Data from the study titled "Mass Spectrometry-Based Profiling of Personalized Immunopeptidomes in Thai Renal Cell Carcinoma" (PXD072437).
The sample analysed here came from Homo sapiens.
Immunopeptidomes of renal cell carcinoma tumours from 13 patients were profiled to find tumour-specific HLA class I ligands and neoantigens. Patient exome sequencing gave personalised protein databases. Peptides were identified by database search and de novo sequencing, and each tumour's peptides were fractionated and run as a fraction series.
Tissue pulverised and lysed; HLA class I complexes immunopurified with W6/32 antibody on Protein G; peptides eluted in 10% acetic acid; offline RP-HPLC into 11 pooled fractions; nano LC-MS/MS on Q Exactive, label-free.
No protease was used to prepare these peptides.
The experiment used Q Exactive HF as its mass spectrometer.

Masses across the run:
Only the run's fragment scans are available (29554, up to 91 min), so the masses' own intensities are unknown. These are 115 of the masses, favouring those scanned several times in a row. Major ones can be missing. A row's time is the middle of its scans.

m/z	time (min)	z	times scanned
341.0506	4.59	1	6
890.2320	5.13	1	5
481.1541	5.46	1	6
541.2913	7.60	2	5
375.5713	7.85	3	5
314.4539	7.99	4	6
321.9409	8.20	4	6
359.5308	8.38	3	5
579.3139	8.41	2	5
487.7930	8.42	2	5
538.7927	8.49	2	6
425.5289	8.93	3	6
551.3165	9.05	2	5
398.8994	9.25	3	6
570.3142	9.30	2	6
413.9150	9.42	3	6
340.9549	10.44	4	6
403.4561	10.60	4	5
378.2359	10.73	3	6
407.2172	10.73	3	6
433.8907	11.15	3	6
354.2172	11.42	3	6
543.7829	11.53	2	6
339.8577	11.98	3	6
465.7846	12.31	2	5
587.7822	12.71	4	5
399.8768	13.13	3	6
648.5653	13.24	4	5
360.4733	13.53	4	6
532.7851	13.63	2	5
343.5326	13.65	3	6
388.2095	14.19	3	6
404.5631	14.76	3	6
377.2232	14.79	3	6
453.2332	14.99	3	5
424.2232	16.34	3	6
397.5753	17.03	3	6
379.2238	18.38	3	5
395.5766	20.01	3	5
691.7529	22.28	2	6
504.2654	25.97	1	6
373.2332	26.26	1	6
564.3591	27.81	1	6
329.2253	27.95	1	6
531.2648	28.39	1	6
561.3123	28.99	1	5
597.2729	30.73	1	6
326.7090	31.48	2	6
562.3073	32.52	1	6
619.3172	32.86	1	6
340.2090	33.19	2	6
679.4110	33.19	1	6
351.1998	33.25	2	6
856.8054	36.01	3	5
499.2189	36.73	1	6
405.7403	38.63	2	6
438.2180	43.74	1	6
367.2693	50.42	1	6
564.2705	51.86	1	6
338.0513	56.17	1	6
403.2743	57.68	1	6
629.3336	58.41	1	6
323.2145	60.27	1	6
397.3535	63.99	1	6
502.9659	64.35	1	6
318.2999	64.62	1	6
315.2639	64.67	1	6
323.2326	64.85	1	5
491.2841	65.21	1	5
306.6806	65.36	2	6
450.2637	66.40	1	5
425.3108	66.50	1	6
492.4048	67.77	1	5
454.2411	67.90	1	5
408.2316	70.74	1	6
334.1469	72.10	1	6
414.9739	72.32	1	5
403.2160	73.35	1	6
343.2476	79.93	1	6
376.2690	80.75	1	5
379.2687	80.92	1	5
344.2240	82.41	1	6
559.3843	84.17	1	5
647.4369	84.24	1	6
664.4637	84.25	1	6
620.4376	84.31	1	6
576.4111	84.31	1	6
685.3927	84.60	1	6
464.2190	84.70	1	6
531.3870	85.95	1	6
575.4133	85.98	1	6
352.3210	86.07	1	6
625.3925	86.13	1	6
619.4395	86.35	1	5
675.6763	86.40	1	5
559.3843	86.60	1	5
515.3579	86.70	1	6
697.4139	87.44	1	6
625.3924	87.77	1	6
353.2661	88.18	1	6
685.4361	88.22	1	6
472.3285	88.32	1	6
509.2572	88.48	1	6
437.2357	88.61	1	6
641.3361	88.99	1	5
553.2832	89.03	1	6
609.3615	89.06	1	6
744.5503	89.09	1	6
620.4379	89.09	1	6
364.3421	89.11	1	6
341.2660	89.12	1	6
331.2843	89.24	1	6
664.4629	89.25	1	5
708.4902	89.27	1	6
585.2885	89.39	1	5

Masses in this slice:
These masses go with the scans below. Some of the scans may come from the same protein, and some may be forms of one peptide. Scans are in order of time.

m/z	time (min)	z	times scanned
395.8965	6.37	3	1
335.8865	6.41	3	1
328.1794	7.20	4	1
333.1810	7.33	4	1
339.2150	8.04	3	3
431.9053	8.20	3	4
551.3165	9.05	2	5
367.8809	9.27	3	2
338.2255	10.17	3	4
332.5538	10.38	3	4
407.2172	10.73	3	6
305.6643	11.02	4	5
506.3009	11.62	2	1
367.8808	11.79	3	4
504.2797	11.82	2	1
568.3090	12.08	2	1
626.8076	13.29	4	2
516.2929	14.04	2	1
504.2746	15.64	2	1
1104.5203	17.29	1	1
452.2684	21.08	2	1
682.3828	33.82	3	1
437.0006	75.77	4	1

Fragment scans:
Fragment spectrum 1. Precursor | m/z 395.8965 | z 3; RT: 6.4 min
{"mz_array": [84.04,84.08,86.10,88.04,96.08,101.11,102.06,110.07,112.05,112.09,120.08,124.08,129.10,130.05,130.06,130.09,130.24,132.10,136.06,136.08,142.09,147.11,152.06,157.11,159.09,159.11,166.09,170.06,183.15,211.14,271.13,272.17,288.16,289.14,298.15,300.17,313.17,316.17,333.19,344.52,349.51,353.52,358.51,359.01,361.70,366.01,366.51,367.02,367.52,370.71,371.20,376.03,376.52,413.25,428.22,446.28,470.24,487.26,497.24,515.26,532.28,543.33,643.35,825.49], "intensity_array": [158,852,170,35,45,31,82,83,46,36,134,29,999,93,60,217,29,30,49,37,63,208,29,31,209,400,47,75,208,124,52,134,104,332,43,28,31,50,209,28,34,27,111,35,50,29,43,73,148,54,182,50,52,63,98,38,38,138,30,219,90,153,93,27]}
Leading candidate: RVDGSKPIWK
Match confidence: confident
Other contenders: n/a
Source protein: FMR1-interacting protein NUFIP2 (NUFIP2, Q7Z417)
Ion assignments: 147.11: y1+ | 333.19: y2+ | 446.28: y3+ | 543.33: y4+ | 272.17: y4++ | 371.20: b3+ | 428.22: b4+ | 515.26: b5+ | 643.35: b6+ | 370.71: b7++ | 129.10: y1-H2O+ | 130.09: y1-NH3+ | 316.17: y2-NH3+ | 497.24: b5-H2O+ | 313.17: b6-H2O++ | 361.70: b7-H2O++ | 487.26: a5+ | 84.08: imm(K-NH3) | 86.10: imm(L/I) | 88.04: imm(D) | 101.11: imm(K) | 112.09: imm(R-NH3) | 159.09: imm(W)

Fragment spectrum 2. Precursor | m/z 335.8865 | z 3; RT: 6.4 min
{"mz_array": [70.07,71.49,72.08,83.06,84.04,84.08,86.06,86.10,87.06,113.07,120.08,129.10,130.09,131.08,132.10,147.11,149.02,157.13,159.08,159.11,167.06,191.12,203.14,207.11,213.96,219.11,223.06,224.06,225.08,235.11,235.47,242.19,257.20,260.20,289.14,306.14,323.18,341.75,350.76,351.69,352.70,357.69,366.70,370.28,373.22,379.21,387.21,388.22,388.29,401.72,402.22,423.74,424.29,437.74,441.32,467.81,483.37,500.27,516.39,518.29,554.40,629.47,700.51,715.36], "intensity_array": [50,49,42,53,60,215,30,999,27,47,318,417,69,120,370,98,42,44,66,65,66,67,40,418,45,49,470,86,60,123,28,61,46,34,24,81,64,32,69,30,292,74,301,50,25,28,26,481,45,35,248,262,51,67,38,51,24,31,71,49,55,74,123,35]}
Leading candidate: ASFALKKIK
Match confidence: confident
Other contenders: n/a
Source protein: GTP-binding protein 1 (GTPBP1, O00178)
Ion assignments: 147.11: y1+ | 260.20: y2+ | 388.29: y3+ | 516.39: y4+ | 629.47: y5+ | 700.51: y6+ | 350.76: y6++ | 424.29: y7++ | 467.81: y8++ | 159.08: b2+ | 306.14: b3+ | 129.10: y1-H2O+ | 130.09: y1-NH3+ | 242.19: y2-H2O+ | 370.28: y3-H2O+ | 131.08: a2+ | 441.32: int ALKK | 483.37: int LKKI | 84.08: imm(K-NH3) | 86.10: imm(L/I) | 120.08: imm(F)

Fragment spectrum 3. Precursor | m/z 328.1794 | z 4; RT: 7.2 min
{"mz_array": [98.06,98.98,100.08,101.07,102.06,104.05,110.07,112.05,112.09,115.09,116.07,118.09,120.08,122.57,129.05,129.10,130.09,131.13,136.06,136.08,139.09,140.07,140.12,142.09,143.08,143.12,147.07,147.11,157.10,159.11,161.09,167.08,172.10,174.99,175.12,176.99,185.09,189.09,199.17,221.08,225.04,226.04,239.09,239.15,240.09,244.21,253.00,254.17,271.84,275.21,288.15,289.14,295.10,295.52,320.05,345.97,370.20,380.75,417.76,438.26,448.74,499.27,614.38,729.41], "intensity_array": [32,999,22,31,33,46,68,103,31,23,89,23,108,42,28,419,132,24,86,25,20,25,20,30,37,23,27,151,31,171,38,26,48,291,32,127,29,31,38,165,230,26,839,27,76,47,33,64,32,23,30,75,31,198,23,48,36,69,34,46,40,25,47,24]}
Leading candidate: STM[+15.9949]VDVRVMKK
Match confidence: fairly confident
Other contenders: n/a
Source protein: Transcriptional regulator ATRX (ATRX, P46100)
Ion assignments: 147.11: y1+ | 275.21: y2+ | 380.75: y6++ | 254.17: y6+++ | 438.26: y7++ | 189.09: b2+ | 129.10: y1-H2O+ | 130.09: y1-NH3+ | 161.09: a2+ | 104.05: imm(M) | 112.09: imm(R-NH3)

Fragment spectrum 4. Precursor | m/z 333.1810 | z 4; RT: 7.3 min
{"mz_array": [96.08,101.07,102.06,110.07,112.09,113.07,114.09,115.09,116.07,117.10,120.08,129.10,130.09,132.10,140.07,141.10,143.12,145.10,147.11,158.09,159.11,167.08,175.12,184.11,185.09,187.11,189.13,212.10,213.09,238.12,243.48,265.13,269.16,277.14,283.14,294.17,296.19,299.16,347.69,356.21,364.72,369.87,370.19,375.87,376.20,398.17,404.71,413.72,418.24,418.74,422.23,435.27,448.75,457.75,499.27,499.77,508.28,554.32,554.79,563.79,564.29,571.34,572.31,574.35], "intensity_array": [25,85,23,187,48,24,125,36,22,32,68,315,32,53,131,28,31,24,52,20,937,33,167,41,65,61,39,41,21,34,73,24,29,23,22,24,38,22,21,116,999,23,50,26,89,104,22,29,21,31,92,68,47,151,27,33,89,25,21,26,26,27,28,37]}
Leading candidate: SVQTADHRFLR
Match confidence: confident
Other contenders: n/a
Source protein: Fascin (FSCN1, Q16658)
Ion assignments: 175.12: y1+ | 435.27: y3+ | 296.19: y4++ | 364.72: y5++ | 243.48: y5+++ | 422.23: y6++ | 457.75: y7++ | 508.28: y8++ | 187.11: b2+ | 158.09: y1-NH3+ | 574.35: y4-NH3+ | 356.21: y5-NH3++ | 413.72: y6-NH3++ | 448.75: y7-H2O++ | 499.27: y8-H2O++ | 499.77: y8-NH3++ | 563.79: y9-NH3++ | 159.11: a2+ | 294.17: int HR | 554.32: int HRFL | 101.07: imm(Q) | 110.07: imm(H) | 112.09: imm(R-NH3) | 120.08: imm(F) | 564.29: y9-NH3++ 13C

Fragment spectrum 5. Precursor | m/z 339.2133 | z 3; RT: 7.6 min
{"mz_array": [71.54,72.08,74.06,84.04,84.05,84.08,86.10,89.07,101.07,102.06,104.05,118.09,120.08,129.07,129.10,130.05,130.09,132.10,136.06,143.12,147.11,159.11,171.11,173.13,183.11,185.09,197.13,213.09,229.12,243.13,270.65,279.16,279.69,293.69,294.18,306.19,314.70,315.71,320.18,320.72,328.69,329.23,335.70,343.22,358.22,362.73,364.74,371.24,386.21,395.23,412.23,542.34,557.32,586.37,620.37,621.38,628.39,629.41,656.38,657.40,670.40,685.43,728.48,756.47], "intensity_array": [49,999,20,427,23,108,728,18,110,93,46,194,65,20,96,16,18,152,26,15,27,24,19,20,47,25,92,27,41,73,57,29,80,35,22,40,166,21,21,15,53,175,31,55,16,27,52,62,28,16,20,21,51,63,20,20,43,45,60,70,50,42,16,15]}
Leading candidate: KRTTVVAQL
Match confidence: fairly confident
Other contenders: n/a
Source protein: Eukaryotic translation initiation factor 3 subunit E (EIF3E, P60228)
Ion assignments: 132.10: y1+ | 586.37: b5+ | 293.69: b5++ | 685.43: b6+ | 343.22: b6++ | 756.47: b7+ | 243.13: y2-NH3+ | 143.12: int VA-CO | 171.11: int VA | 72.08: imm(V) | 74.06: imm(T) | 84.04: imm(Q-NH3) | 84.08: imm(K-NH3) | 86.10: imm(L/I) | 101.07: imm(Q)

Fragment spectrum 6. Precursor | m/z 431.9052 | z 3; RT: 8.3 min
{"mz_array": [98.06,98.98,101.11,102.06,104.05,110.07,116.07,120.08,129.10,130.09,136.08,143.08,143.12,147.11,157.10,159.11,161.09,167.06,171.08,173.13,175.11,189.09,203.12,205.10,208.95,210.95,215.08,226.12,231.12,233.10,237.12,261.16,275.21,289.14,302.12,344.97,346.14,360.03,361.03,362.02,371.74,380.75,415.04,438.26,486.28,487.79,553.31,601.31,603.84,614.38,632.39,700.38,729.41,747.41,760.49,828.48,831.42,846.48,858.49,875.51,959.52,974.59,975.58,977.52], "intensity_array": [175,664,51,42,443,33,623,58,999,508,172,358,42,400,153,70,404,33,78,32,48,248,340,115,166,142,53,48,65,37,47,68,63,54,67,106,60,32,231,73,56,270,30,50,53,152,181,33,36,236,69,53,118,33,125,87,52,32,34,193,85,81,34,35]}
Relative to scan 3, this peptide measures about 15.99 Da lighter. Recurring here: that scan's b2+, y1+, y2+, y6++ and y7++.
Leading candidate: STMVDVRVMKK
Match confidence: confident
Other contenders: n/a
Source protein: Transcriptional regulator ATRX (ATRX, P46100)
Ion assignments: 147.11: y1+ | 275.21: y2+ | 760.49: y6+ | 380.75: y6++ | 875.51: y7+ | 438.26: y7++ | 487.79: y8++ | 553.31: y9++ | 603.84: y10++ | 189.09: b2+ | 129.10: y1-H2O+ | 130.09: y1-NH3+ | 858.49: y7-NH3+ | 171.08: b2-H2O+ | 302.12: b3-H2O+ | 161.09: a2+ | 346.14: int MVD | 486.28: int VRVM | 101.11: imm(K) | 104.05: imm(M)

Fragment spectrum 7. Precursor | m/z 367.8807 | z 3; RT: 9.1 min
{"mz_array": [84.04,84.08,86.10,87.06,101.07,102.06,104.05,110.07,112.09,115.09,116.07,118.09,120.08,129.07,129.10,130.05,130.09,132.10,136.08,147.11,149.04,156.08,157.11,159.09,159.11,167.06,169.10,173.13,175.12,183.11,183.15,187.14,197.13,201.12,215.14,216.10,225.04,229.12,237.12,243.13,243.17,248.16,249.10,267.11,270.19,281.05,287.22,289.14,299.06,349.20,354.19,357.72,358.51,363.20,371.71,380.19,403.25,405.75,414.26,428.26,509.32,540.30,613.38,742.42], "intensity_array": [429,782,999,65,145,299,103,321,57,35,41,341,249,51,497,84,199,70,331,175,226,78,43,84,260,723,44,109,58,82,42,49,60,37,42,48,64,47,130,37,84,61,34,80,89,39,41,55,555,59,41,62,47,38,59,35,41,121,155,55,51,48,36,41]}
Leading candidate: RIKSQELEV
Match confidence: confident
Other contenders: n/a
Source protein: Cytoplasmic dynein 1 heavy chain 1 (DYNC1H1, Q14204)
Ion assignments: 118.09: y1+ | 270.19: b2+ | 613.38: b5+ | 742.42: b6+ | 371.71: b6++ | 428.26: b7++ | 229.12: y2-H2O+ | 363.20: b6-NH3++ | 84.04: imm(E-H2O) | 84.08: imm(K-NH3) | 86.10: imm(L/I) | 101.07: imm(Q) | 102.06: imm(E) | 112.09: imm(R-NH3)

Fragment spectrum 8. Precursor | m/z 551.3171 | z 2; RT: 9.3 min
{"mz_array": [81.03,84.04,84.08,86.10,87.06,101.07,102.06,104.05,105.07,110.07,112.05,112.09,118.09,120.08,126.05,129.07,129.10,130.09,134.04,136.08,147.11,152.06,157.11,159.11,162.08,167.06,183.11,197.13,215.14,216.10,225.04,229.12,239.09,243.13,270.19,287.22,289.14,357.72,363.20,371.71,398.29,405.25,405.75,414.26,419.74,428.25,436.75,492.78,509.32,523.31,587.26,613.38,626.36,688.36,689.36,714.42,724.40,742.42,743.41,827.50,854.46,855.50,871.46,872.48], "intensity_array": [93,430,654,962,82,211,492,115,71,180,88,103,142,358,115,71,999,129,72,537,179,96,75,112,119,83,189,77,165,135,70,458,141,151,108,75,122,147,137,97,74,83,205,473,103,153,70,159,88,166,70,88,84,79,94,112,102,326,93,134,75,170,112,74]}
The same neutral mass as scan 7, in a different charge state and at about the same time. Recurring here: that scan's b2+, b5+, b6+, b6++, b7++ and y1+.
Leading candidate: RIKSQELEV
Match confidence: confident
Other contenders: n/a
Source protein: Cytoplasmic dynein 1 heavy chain 1 (DYNC1H1, Q14204)
Ion assignments: 118.09: y1+ | 270.19: b2+ | 398.29: b3+ | 613.38: b5+ | 742.42: b6+ | 371.71: b6++ | 855.50: b7+ | 428.25: b7++ | 492.78: b8++ | 229.12: y2-H2O+ | 724.40: b6-H2O+ | 363.20: b6-NH3++ | 419.74: b7-NH3++ | 714.42: a6+ | 84.04: imm(E-H2O) | 84.08: imm(K-NH3) | 86.10: imm(L/I) | 101.07: imm(Q) | 102.06: imm(E) | 112.09: imm(R-NH3)

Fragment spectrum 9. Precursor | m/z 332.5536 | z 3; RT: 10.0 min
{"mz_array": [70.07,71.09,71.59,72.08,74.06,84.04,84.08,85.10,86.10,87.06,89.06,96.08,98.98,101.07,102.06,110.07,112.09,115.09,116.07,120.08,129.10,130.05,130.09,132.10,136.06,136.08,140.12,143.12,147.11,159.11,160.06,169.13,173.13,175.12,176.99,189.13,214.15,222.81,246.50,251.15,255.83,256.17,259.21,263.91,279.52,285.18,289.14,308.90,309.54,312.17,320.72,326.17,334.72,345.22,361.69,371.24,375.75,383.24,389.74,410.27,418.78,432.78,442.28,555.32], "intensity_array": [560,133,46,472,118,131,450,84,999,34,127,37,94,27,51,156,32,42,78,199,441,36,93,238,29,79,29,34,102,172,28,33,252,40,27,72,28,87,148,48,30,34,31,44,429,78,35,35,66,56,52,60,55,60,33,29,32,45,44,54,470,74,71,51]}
Leading candidate: RAKGRVPVL
Match confidence: fairly confident
Other contenders: n/a
Source protein: Phosphatidylinositol-3-phosphate phosphatase MTMR1 (MTMR1, Q13613)
Ion assignments: 132.10: y1+ | 285.18: b5++ | 334.72: b6++ | 383.24: b7++ | 432.78: b8++ | 70.07: imm(P) | 72.08: imm(V) | 84.08: imm(K-NH3) | 86.10: imm(L/I) | 112.09: imm(R-NH3)

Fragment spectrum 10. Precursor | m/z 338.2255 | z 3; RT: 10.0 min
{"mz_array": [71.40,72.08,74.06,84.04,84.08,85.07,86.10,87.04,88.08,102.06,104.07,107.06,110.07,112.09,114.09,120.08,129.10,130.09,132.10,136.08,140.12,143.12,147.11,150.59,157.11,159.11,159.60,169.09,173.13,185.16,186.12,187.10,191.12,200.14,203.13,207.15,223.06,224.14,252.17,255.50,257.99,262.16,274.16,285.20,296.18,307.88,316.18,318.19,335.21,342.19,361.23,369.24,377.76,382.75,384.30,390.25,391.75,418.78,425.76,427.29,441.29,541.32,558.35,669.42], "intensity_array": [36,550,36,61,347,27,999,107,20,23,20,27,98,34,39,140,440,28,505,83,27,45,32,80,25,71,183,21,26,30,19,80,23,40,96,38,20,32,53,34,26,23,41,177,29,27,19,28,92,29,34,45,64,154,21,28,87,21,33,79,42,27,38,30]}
Leading candidate: RQGKAKLVI
Match confidence: fairly confident
Other contenders: n/a
Source protein: Large ribosomal subunit protein eL30 (RPL30, P62888)
Ion assignments: 132.10: y1+ | 342.19: b3+ | 541.32: b5+ | 669.42: b6+ | 335.21: b6++ | 391.75: b7++ | 441.29: b8++ | 114.09: y1-H2O+ | 262.16: b5-H2O++ | 382.75: b7-H2O++ | 186.12: int GK | 200.14: int KA | 72.08: imm(V) | 84.04: imm(Q-NH3) | 84.08: imm(K-NH3) | 86.10: imm(L/I) | 112.09: imm(R-NH3)

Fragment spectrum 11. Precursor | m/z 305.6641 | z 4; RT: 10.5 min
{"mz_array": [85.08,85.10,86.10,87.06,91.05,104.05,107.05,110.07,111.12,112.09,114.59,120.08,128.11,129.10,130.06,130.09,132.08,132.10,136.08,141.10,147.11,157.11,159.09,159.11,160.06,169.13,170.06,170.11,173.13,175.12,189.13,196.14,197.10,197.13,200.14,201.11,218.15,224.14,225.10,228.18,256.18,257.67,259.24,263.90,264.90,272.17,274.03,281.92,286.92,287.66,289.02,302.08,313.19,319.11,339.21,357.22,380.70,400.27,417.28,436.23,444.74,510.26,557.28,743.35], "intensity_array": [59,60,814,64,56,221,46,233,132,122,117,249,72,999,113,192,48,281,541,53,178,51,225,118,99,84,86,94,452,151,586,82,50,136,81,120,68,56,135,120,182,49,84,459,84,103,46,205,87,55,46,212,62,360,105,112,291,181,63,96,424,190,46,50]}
Leading candidate: SIMKWNRER
Match confidence: confident
Other contenders: n/a
Source protein: NADH dehydrogenase [ubiquinone] 1 alpha subcomplex subunit 13 (NDUFA13, Q9P0J0)
Ion assignments: 175.12: y1+ | 287.66: y4++ | 444.74: y6++ | 510.26: y7++ | 380.70: b6++ | 157.11: y1-H2O+ | 557.28: y4-NH3+ | 436.23: y6-NH3++ | 743.35: b6-NH3+ | 173.13: a2+ | 86.10: imm(L/I) | 87.06: imm(N) | 104.05: imm(M) | 112.09: imm(R-NH3) | 159.09: imm(W)

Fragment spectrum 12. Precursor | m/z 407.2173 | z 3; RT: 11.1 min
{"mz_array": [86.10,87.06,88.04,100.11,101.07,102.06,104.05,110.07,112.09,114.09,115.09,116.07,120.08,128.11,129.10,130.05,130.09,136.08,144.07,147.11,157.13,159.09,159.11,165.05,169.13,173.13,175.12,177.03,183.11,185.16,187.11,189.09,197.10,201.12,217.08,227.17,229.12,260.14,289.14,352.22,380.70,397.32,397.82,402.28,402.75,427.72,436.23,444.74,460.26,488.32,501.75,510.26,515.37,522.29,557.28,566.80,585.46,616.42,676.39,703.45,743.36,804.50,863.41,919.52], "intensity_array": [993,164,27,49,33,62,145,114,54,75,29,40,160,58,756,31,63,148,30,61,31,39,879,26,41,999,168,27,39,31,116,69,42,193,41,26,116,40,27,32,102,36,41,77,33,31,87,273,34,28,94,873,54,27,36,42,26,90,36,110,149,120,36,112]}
The same neutral mass as scan 11, in a different charge state. Shared peaks include scan 11's b6++, y1+, y6++ and y7++.
Leading candidate: SIMKWNRER
Match confidence: confident
Other contenders: n/a
Source protein: NADH dehydrogenase [ubiquinone] 1 alpha subcomplex subunit 13 (NDUFA13, Q9P0J0)
Ion assignments: 175.12: y1+ | 444.74: y6++ | 510.26: y7++ | 566.80: y8++ | 201.12: b2+ | 460.26: b4+ | 380.70: b6++ | 557.28: y4-NH3+ | 436.23: y6-NH3++ | 501.75: y7-NH3++ | 183.11: b2-H2O+ | 743.36: b6-NH3+ | 173.13: a2+ | 260.14: int MK | 86.10: imm(L/I) | 87.06: imm(N) | 102.06: imm(E) | 104.05: imm(M) | 112.09: imm(R-NH3) | 159.09: imm(W)

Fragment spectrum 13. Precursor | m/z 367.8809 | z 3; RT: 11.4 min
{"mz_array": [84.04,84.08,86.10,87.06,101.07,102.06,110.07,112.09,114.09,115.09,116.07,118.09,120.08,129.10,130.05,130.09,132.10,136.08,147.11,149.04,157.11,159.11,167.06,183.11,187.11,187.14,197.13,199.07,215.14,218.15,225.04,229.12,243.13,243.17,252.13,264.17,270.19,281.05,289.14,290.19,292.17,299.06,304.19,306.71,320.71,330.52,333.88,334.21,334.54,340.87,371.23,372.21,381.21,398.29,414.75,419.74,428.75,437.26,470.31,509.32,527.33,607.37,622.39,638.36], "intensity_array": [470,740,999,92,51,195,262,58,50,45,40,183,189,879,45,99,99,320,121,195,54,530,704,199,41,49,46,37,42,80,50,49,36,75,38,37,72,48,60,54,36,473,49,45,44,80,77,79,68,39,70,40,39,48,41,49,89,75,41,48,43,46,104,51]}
Leading candidate: RLKELESQV
Match confidence: confident
Other contenders: n/a
Source protein: Ribosome-binding protein 1 (RRBP1, Q9P2E9)
Ion assignments: 118.09: y1+ | 270.19: b2+ | 398.29: b3+ | 527.33: b4+ | 264.17: b4++ | 320.71: b5++ | 428.75: b7++ | 229.12: y2-NH3+ | 509.32: b4-H2O+ | 419.74: b7-H2O++ | 84.04: imm(E-H2O) | 84.08: imm(K-NH3) | 86.10: imm(L/I) | 101.07: imm(Q) | 102.06: imm(E) | 112.09: imm(R-NH3)

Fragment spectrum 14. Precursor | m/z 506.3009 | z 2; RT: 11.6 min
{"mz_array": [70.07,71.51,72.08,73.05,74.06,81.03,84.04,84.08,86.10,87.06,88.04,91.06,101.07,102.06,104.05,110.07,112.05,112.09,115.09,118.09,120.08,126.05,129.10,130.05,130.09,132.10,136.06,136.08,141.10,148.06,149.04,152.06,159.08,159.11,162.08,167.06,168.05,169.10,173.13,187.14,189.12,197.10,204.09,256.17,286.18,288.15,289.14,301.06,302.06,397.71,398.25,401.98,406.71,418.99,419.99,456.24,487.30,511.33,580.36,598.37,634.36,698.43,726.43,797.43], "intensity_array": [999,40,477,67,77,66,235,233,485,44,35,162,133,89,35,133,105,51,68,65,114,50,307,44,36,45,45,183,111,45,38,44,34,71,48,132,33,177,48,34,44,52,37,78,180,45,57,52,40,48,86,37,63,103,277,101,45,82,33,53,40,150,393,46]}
Leading candidate: RQILSQPAV
Match confidence: fairly confident
Other contenders: n/a
Source protein: Putative HERC2-like protein 3 (HERC2P3, Q9BVR0) (or a close relative)
Ion assignments: 118.09: y1+ | 189.12: y2+ | 286.18: y3+ | 398.25: b3+ | 511.33: b4+ | 256.17: b4++ | 598.37: b5+ | 726.43: b6+ | 580.36: b5-H2O+ | 698.43: a6+ | 141.10: int PA-CO | 169.10: int PA | 70.07: imm(P) | 72.08: imm(V) | 84.04: imm(Q-NH3) | 86.10: imm(L/I) | 101.07: imm(Q) | 112.09: imm(R-NH3)

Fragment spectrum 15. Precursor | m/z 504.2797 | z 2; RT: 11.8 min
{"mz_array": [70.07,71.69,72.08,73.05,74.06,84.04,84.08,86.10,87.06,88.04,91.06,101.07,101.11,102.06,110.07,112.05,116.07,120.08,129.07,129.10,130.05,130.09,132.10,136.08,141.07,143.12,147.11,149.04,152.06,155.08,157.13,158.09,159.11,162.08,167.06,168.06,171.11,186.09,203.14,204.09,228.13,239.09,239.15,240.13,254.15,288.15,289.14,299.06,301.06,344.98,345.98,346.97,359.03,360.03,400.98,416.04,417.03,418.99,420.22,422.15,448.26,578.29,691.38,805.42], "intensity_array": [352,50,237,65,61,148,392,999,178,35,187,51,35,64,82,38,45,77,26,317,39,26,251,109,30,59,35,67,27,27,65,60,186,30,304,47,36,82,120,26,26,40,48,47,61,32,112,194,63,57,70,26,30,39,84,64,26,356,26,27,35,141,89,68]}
Leading candidate: KQYTGINAI
Match confidence: confident
Other contenders: n/a
Source protein: Actin-related protein 3C (ACTR3C, Q9C0K3) (or a close relative)
Ion assignments: 132.10: y1+ | 203.14: y2+ | 420.22: b3+ | 578.29: b5+ | 691.38: b6+ | 805.42: b7+ | 239.15: b2-H2O+ | 240.13: b2-NH3+ | 101.11: a1+ | 74.06: imm(T) | 84.04: imm(Q-NH3) | 84.08: imm(K-NH3) | 86.10: imm(L/I) | 87.06: imm(N) | 101.07: imm(Q) | 136.08: imm(Y)

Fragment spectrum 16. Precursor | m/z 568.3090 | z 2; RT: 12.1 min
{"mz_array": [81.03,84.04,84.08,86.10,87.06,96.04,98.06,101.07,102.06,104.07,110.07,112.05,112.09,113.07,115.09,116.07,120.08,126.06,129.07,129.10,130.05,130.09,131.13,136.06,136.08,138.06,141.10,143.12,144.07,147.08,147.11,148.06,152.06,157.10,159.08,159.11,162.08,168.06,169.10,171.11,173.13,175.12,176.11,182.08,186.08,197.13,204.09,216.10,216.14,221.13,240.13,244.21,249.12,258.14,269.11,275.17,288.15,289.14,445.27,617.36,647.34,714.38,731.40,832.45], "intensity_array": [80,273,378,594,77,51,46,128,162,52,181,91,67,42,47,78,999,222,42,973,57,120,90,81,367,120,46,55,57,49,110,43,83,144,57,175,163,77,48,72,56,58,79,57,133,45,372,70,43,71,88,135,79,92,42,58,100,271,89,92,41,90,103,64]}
Leading candidate: GVFTNTAGLQK
Match confidence: confident
Other contenders: n/a
Source protein: Regulator of telomere elongation helicase 1 (RTEL1, Q9NZ71)
Ion assignments: 147.11: y1+ | 275.17: y2+ | 445.27: y4+ | 617.36: y6+ | 731.40: y7+ | 832.45: y8+ | 157.10: b2+ | 130.09: y1-NH3+ | 258.14: y2-NH3+ | 714.38: y7-NH3+ | 129.10: a2+ | 84.04: imm(Q-NH3) | 84.08: imm(K-NH3) | 86.10: imm(L/I) | 87.06: imm(N) | 101.07: imm(Q) | 120.08: imm(F)

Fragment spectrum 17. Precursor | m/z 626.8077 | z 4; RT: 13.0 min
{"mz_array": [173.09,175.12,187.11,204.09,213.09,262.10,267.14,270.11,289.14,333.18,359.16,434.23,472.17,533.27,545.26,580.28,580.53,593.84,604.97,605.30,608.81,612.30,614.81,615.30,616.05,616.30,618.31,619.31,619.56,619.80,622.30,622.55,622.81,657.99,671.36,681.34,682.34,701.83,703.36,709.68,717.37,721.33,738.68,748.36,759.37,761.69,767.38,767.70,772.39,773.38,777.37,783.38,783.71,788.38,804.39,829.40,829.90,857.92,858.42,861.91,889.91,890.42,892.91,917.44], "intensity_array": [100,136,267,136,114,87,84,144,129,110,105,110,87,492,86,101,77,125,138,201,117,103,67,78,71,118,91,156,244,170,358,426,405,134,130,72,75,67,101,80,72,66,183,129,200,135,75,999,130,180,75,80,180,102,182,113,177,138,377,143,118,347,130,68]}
Leading candidate: not identified

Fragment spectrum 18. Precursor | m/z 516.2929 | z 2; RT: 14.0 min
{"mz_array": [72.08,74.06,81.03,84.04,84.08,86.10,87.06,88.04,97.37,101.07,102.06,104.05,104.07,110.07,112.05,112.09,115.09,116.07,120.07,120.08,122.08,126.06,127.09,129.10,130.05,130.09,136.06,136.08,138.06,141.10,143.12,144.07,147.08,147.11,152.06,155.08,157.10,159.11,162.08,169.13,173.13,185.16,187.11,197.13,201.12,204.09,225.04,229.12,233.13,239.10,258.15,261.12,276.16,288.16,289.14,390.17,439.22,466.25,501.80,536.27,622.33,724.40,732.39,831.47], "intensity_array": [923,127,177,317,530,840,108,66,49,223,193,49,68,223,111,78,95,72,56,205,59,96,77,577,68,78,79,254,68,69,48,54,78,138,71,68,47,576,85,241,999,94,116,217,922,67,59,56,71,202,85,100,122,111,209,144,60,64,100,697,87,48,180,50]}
Leading candidate: TVVPVPYEK
Match confidence: confident
Other contenders: n/a
Source protein: General transcription factor II-I (GTF2I, P78347)
Ion assignments: 147.11: y1+ | 276.16: y2+ | 439.22: y3+ | 536.27: y4+ | 732.39: y6+ | 831.47: y7+ | 201.12: b2+ | 129.10: y1-H2O+ | 130.09: y1-NH3+ | 258.15: y2-H2O+ | 74.06: a1+ | 173.13: a2+ | 390.17: int PYE | 72.08: imm(V) | 84.04: imm(E-H2O) | 84.08: imm(K-NH3) | 102.06: imm(E) | 136.08: imm(Y)

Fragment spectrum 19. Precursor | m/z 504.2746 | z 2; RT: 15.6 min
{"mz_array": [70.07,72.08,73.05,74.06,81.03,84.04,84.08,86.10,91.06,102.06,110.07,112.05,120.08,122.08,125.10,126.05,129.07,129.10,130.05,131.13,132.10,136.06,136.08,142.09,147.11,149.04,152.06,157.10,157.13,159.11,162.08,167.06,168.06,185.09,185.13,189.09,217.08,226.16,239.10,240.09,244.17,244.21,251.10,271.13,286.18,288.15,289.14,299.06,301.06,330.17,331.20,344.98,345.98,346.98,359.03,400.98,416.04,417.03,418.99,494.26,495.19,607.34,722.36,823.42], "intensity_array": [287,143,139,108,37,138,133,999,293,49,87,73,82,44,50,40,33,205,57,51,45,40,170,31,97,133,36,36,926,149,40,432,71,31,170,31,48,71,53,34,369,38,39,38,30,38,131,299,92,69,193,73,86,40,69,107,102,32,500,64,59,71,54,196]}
Leading candidate: AITDLYSPK
Match confidence: confident
Other contenders: n/a
Source protein: Prolyl 4-hydroxylase subunit alpha-3 (P4HA3, Q7Z4N8)
Ion assignments: 147.11: y1+ | 244.17: y2+ | 331.20: y3+ | 494.26: y4+ | 607.34: y5+ | 722.36: y6+ | 823.42: y7+ | 185.13: b2+ | 286.18: b3+ | 129.10: y1-H2O+ | 226.16: y2-H2O+ | 157.13: a2+ | 157.10: int SP-CO | 185.09: int SP | 189.09: int TD-CO | 217.08: int TD | 251.10: int YS | 330.17: int ITD | 70.07: imm(P) | 74.06: imm(T) | 84.08: imm(K-NH3) | 86.10: imm(L/I) | 136.08: imm(Y)

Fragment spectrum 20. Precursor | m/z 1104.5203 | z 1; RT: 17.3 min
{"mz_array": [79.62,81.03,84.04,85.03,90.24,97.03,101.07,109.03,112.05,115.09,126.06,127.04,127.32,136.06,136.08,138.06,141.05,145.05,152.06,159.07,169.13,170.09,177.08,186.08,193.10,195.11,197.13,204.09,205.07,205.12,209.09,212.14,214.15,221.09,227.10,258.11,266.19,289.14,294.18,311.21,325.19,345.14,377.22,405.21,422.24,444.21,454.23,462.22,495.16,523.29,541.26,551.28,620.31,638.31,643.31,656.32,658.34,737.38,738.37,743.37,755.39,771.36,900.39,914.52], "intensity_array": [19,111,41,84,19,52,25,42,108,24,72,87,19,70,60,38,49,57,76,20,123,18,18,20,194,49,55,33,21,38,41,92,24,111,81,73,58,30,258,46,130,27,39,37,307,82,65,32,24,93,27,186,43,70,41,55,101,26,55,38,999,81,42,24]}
Leading candidate: GYEPPVQESV
Match confidence: fairly confident
Other contenders: n/a
Source protein: Small ribosomal subunit protein eS1 (RPS3A, P61247)
Ion assignments: 205.12: y2+ | 462.22: y4+ | 658.34: y6+ | 755.39: y7+ | 221.09: b2+ | 643.31: b6+ | 771.36: b7+ | 900.39: b8+ | 444.21: y4-H2O+ | 737.38: y7-H2O+ | 738.37: y7-NH3+ | 193.10: a2+ | 743.37: a7+ | 294.18: int PPV | 325.19: int PVQ | 345.14: int QES | 422.24: int PPVQ | 454.23: int PVQE | 541.26: int PVQES | 551.28: int PPVQE | 638.31: int PPVQES | 84.04: imm(E-H2O) | 101.07: imm(Q) | 136.08: imm(Y)

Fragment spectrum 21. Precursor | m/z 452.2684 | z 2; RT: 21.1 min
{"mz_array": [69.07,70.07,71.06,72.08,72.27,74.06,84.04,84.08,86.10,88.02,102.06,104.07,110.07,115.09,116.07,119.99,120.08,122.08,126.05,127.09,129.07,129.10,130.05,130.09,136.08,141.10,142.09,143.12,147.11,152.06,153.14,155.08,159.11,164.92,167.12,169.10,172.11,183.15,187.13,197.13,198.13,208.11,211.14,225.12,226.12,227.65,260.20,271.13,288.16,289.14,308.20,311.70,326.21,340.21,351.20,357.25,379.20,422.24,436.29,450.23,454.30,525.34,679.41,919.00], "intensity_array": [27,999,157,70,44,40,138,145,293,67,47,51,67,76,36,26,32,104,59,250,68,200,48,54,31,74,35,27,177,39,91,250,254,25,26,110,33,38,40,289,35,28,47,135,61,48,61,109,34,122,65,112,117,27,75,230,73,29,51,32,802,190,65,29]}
Leading candidate: [-17.0265]-QIGPAPPLK
Match confidence: confident
Other contenders: n/a
Source protein: Multifunctional protein CAD (CAD, P27708)
Ion assignments: 147.11: y1+ | 260.20: y2+ | 357.25: y3+ | 454.30: y4+ | 227.65: y4++ | 525.34: y5+ | 311.70: y6++ | 679.41: y7+ | 340.21: y7++ | 225.12: b2+ | 379.20: b4+ | 450.23: b5+ | 129.10: y1-H2O+ | 130.09: y1-NH3+ | 436.29: y4-H2O+ | 84.04: a1+ | 197.13: a2+ | 351.20: a4+ | 422.24: a5+ | 127.09: int GP-CO | 141.10: int PA-CO | 155.08: int GP | 169.10: int PA | 183.15: int PL-CO | 211.14: int PL | 226.12: int GPA | 308.20: int PPL | 70.07: imm(P) | 84.08: imm(K-NH3) | 86.10: imm(L/I)

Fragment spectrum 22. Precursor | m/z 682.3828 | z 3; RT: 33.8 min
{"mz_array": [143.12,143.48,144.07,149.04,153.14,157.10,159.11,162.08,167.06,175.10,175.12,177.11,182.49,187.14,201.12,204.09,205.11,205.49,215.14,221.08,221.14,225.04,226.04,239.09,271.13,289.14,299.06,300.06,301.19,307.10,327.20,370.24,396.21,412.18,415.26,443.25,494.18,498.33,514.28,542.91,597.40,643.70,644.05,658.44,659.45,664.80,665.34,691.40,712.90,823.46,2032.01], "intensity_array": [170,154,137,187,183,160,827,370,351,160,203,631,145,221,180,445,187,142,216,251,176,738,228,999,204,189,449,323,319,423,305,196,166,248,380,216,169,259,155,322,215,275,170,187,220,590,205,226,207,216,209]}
Leading candidate: not identified

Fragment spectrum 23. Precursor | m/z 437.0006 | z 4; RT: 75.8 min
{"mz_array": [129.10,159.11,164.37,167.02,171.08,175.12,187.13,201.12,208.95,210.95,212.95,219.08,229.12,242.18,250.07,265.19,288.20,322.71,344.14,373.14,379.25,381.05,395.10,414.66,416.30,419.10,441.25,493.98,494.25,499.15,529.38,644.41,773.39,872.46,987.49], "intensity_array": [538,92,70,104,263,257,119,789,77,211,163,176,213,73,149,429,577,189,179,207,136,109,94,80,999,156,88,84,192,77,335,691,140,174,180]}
Leading candidate: none found

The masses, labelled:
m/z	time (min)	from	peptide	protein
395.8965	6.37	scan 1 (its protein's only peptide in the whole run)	RVDGSKPIWK	NUFIP2 (rests on one peptide)
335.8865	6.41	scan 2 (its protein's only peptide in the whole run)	ASFALKKIK	GTPBP1 (rests on one peptide)
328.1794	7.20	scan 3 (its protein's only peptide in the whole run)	STM[+15.9949]VDVRVMKK	ATRX (rests on one peptide)
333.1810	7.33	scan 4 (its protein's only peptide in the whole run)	SVQTADHRFLR	FSCN1 (rests on one peptide)
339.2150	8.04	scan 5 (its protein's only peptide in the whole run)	KRTTVVAQL	EIF3E (rests on one peptide)
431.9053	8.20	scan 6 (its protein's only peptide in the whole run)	STMVDVRVMKK	ATRX (rests on one peptide)
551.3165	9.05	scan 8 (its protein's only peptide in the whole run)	RIKSQELEV	DYNC1H1 (rests on one peptide)
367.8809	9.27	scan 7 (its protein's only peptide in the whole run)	RIKSQELEV	DYNC1H1 (rests on one peptide)
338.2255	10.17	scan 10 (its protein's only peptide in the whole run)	RQGKAKLVI	RPL30 (rests on one peptide)
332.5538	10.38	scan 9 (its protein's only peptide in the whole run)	RAKGRVPVL	MTMR1 (rests on one peptide)
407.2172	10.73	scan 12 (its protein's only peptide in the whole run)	SIMKWNRER	NDUFA13 (rests on one peptide)
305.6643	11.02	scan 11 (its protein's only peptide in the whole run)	SIMKWNRER	NDUFA13 (rests on one peptide)
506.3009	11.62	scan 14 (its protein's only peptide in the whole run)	RQILSQPAV	HERC2P3 (or a close relative) (rests on one peptide)
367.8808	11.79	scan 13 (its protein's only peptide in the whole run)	RLKELESQV	RRBP1 (rests on one peptide)
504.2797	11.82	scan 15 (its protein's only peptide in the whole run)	KQYTGINAI	ACTR3C (or a close relative) (rests on one peptide)
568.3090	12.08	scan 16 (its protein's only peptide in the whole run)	GVFTNTAGLQK	RTEL1 (rests on one peptide)
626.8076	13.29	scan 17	unknown	-
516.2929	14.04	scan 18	TVVPVPYEK	GTF2I
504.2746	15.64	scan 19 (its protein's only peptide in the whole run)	AITDLYSPK	P4HA3 (rests on one peptide)
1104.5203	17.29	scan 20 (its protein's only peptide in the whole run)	GYEPPVQESV	RPS3A (rests on one peptide)
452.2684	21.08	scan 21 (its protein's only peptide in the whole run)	[-17.0265]-QIGPAPPLK	CAD (rests on one peptide)
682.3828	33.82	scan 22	unknown	-
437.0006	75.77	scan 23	unknown	-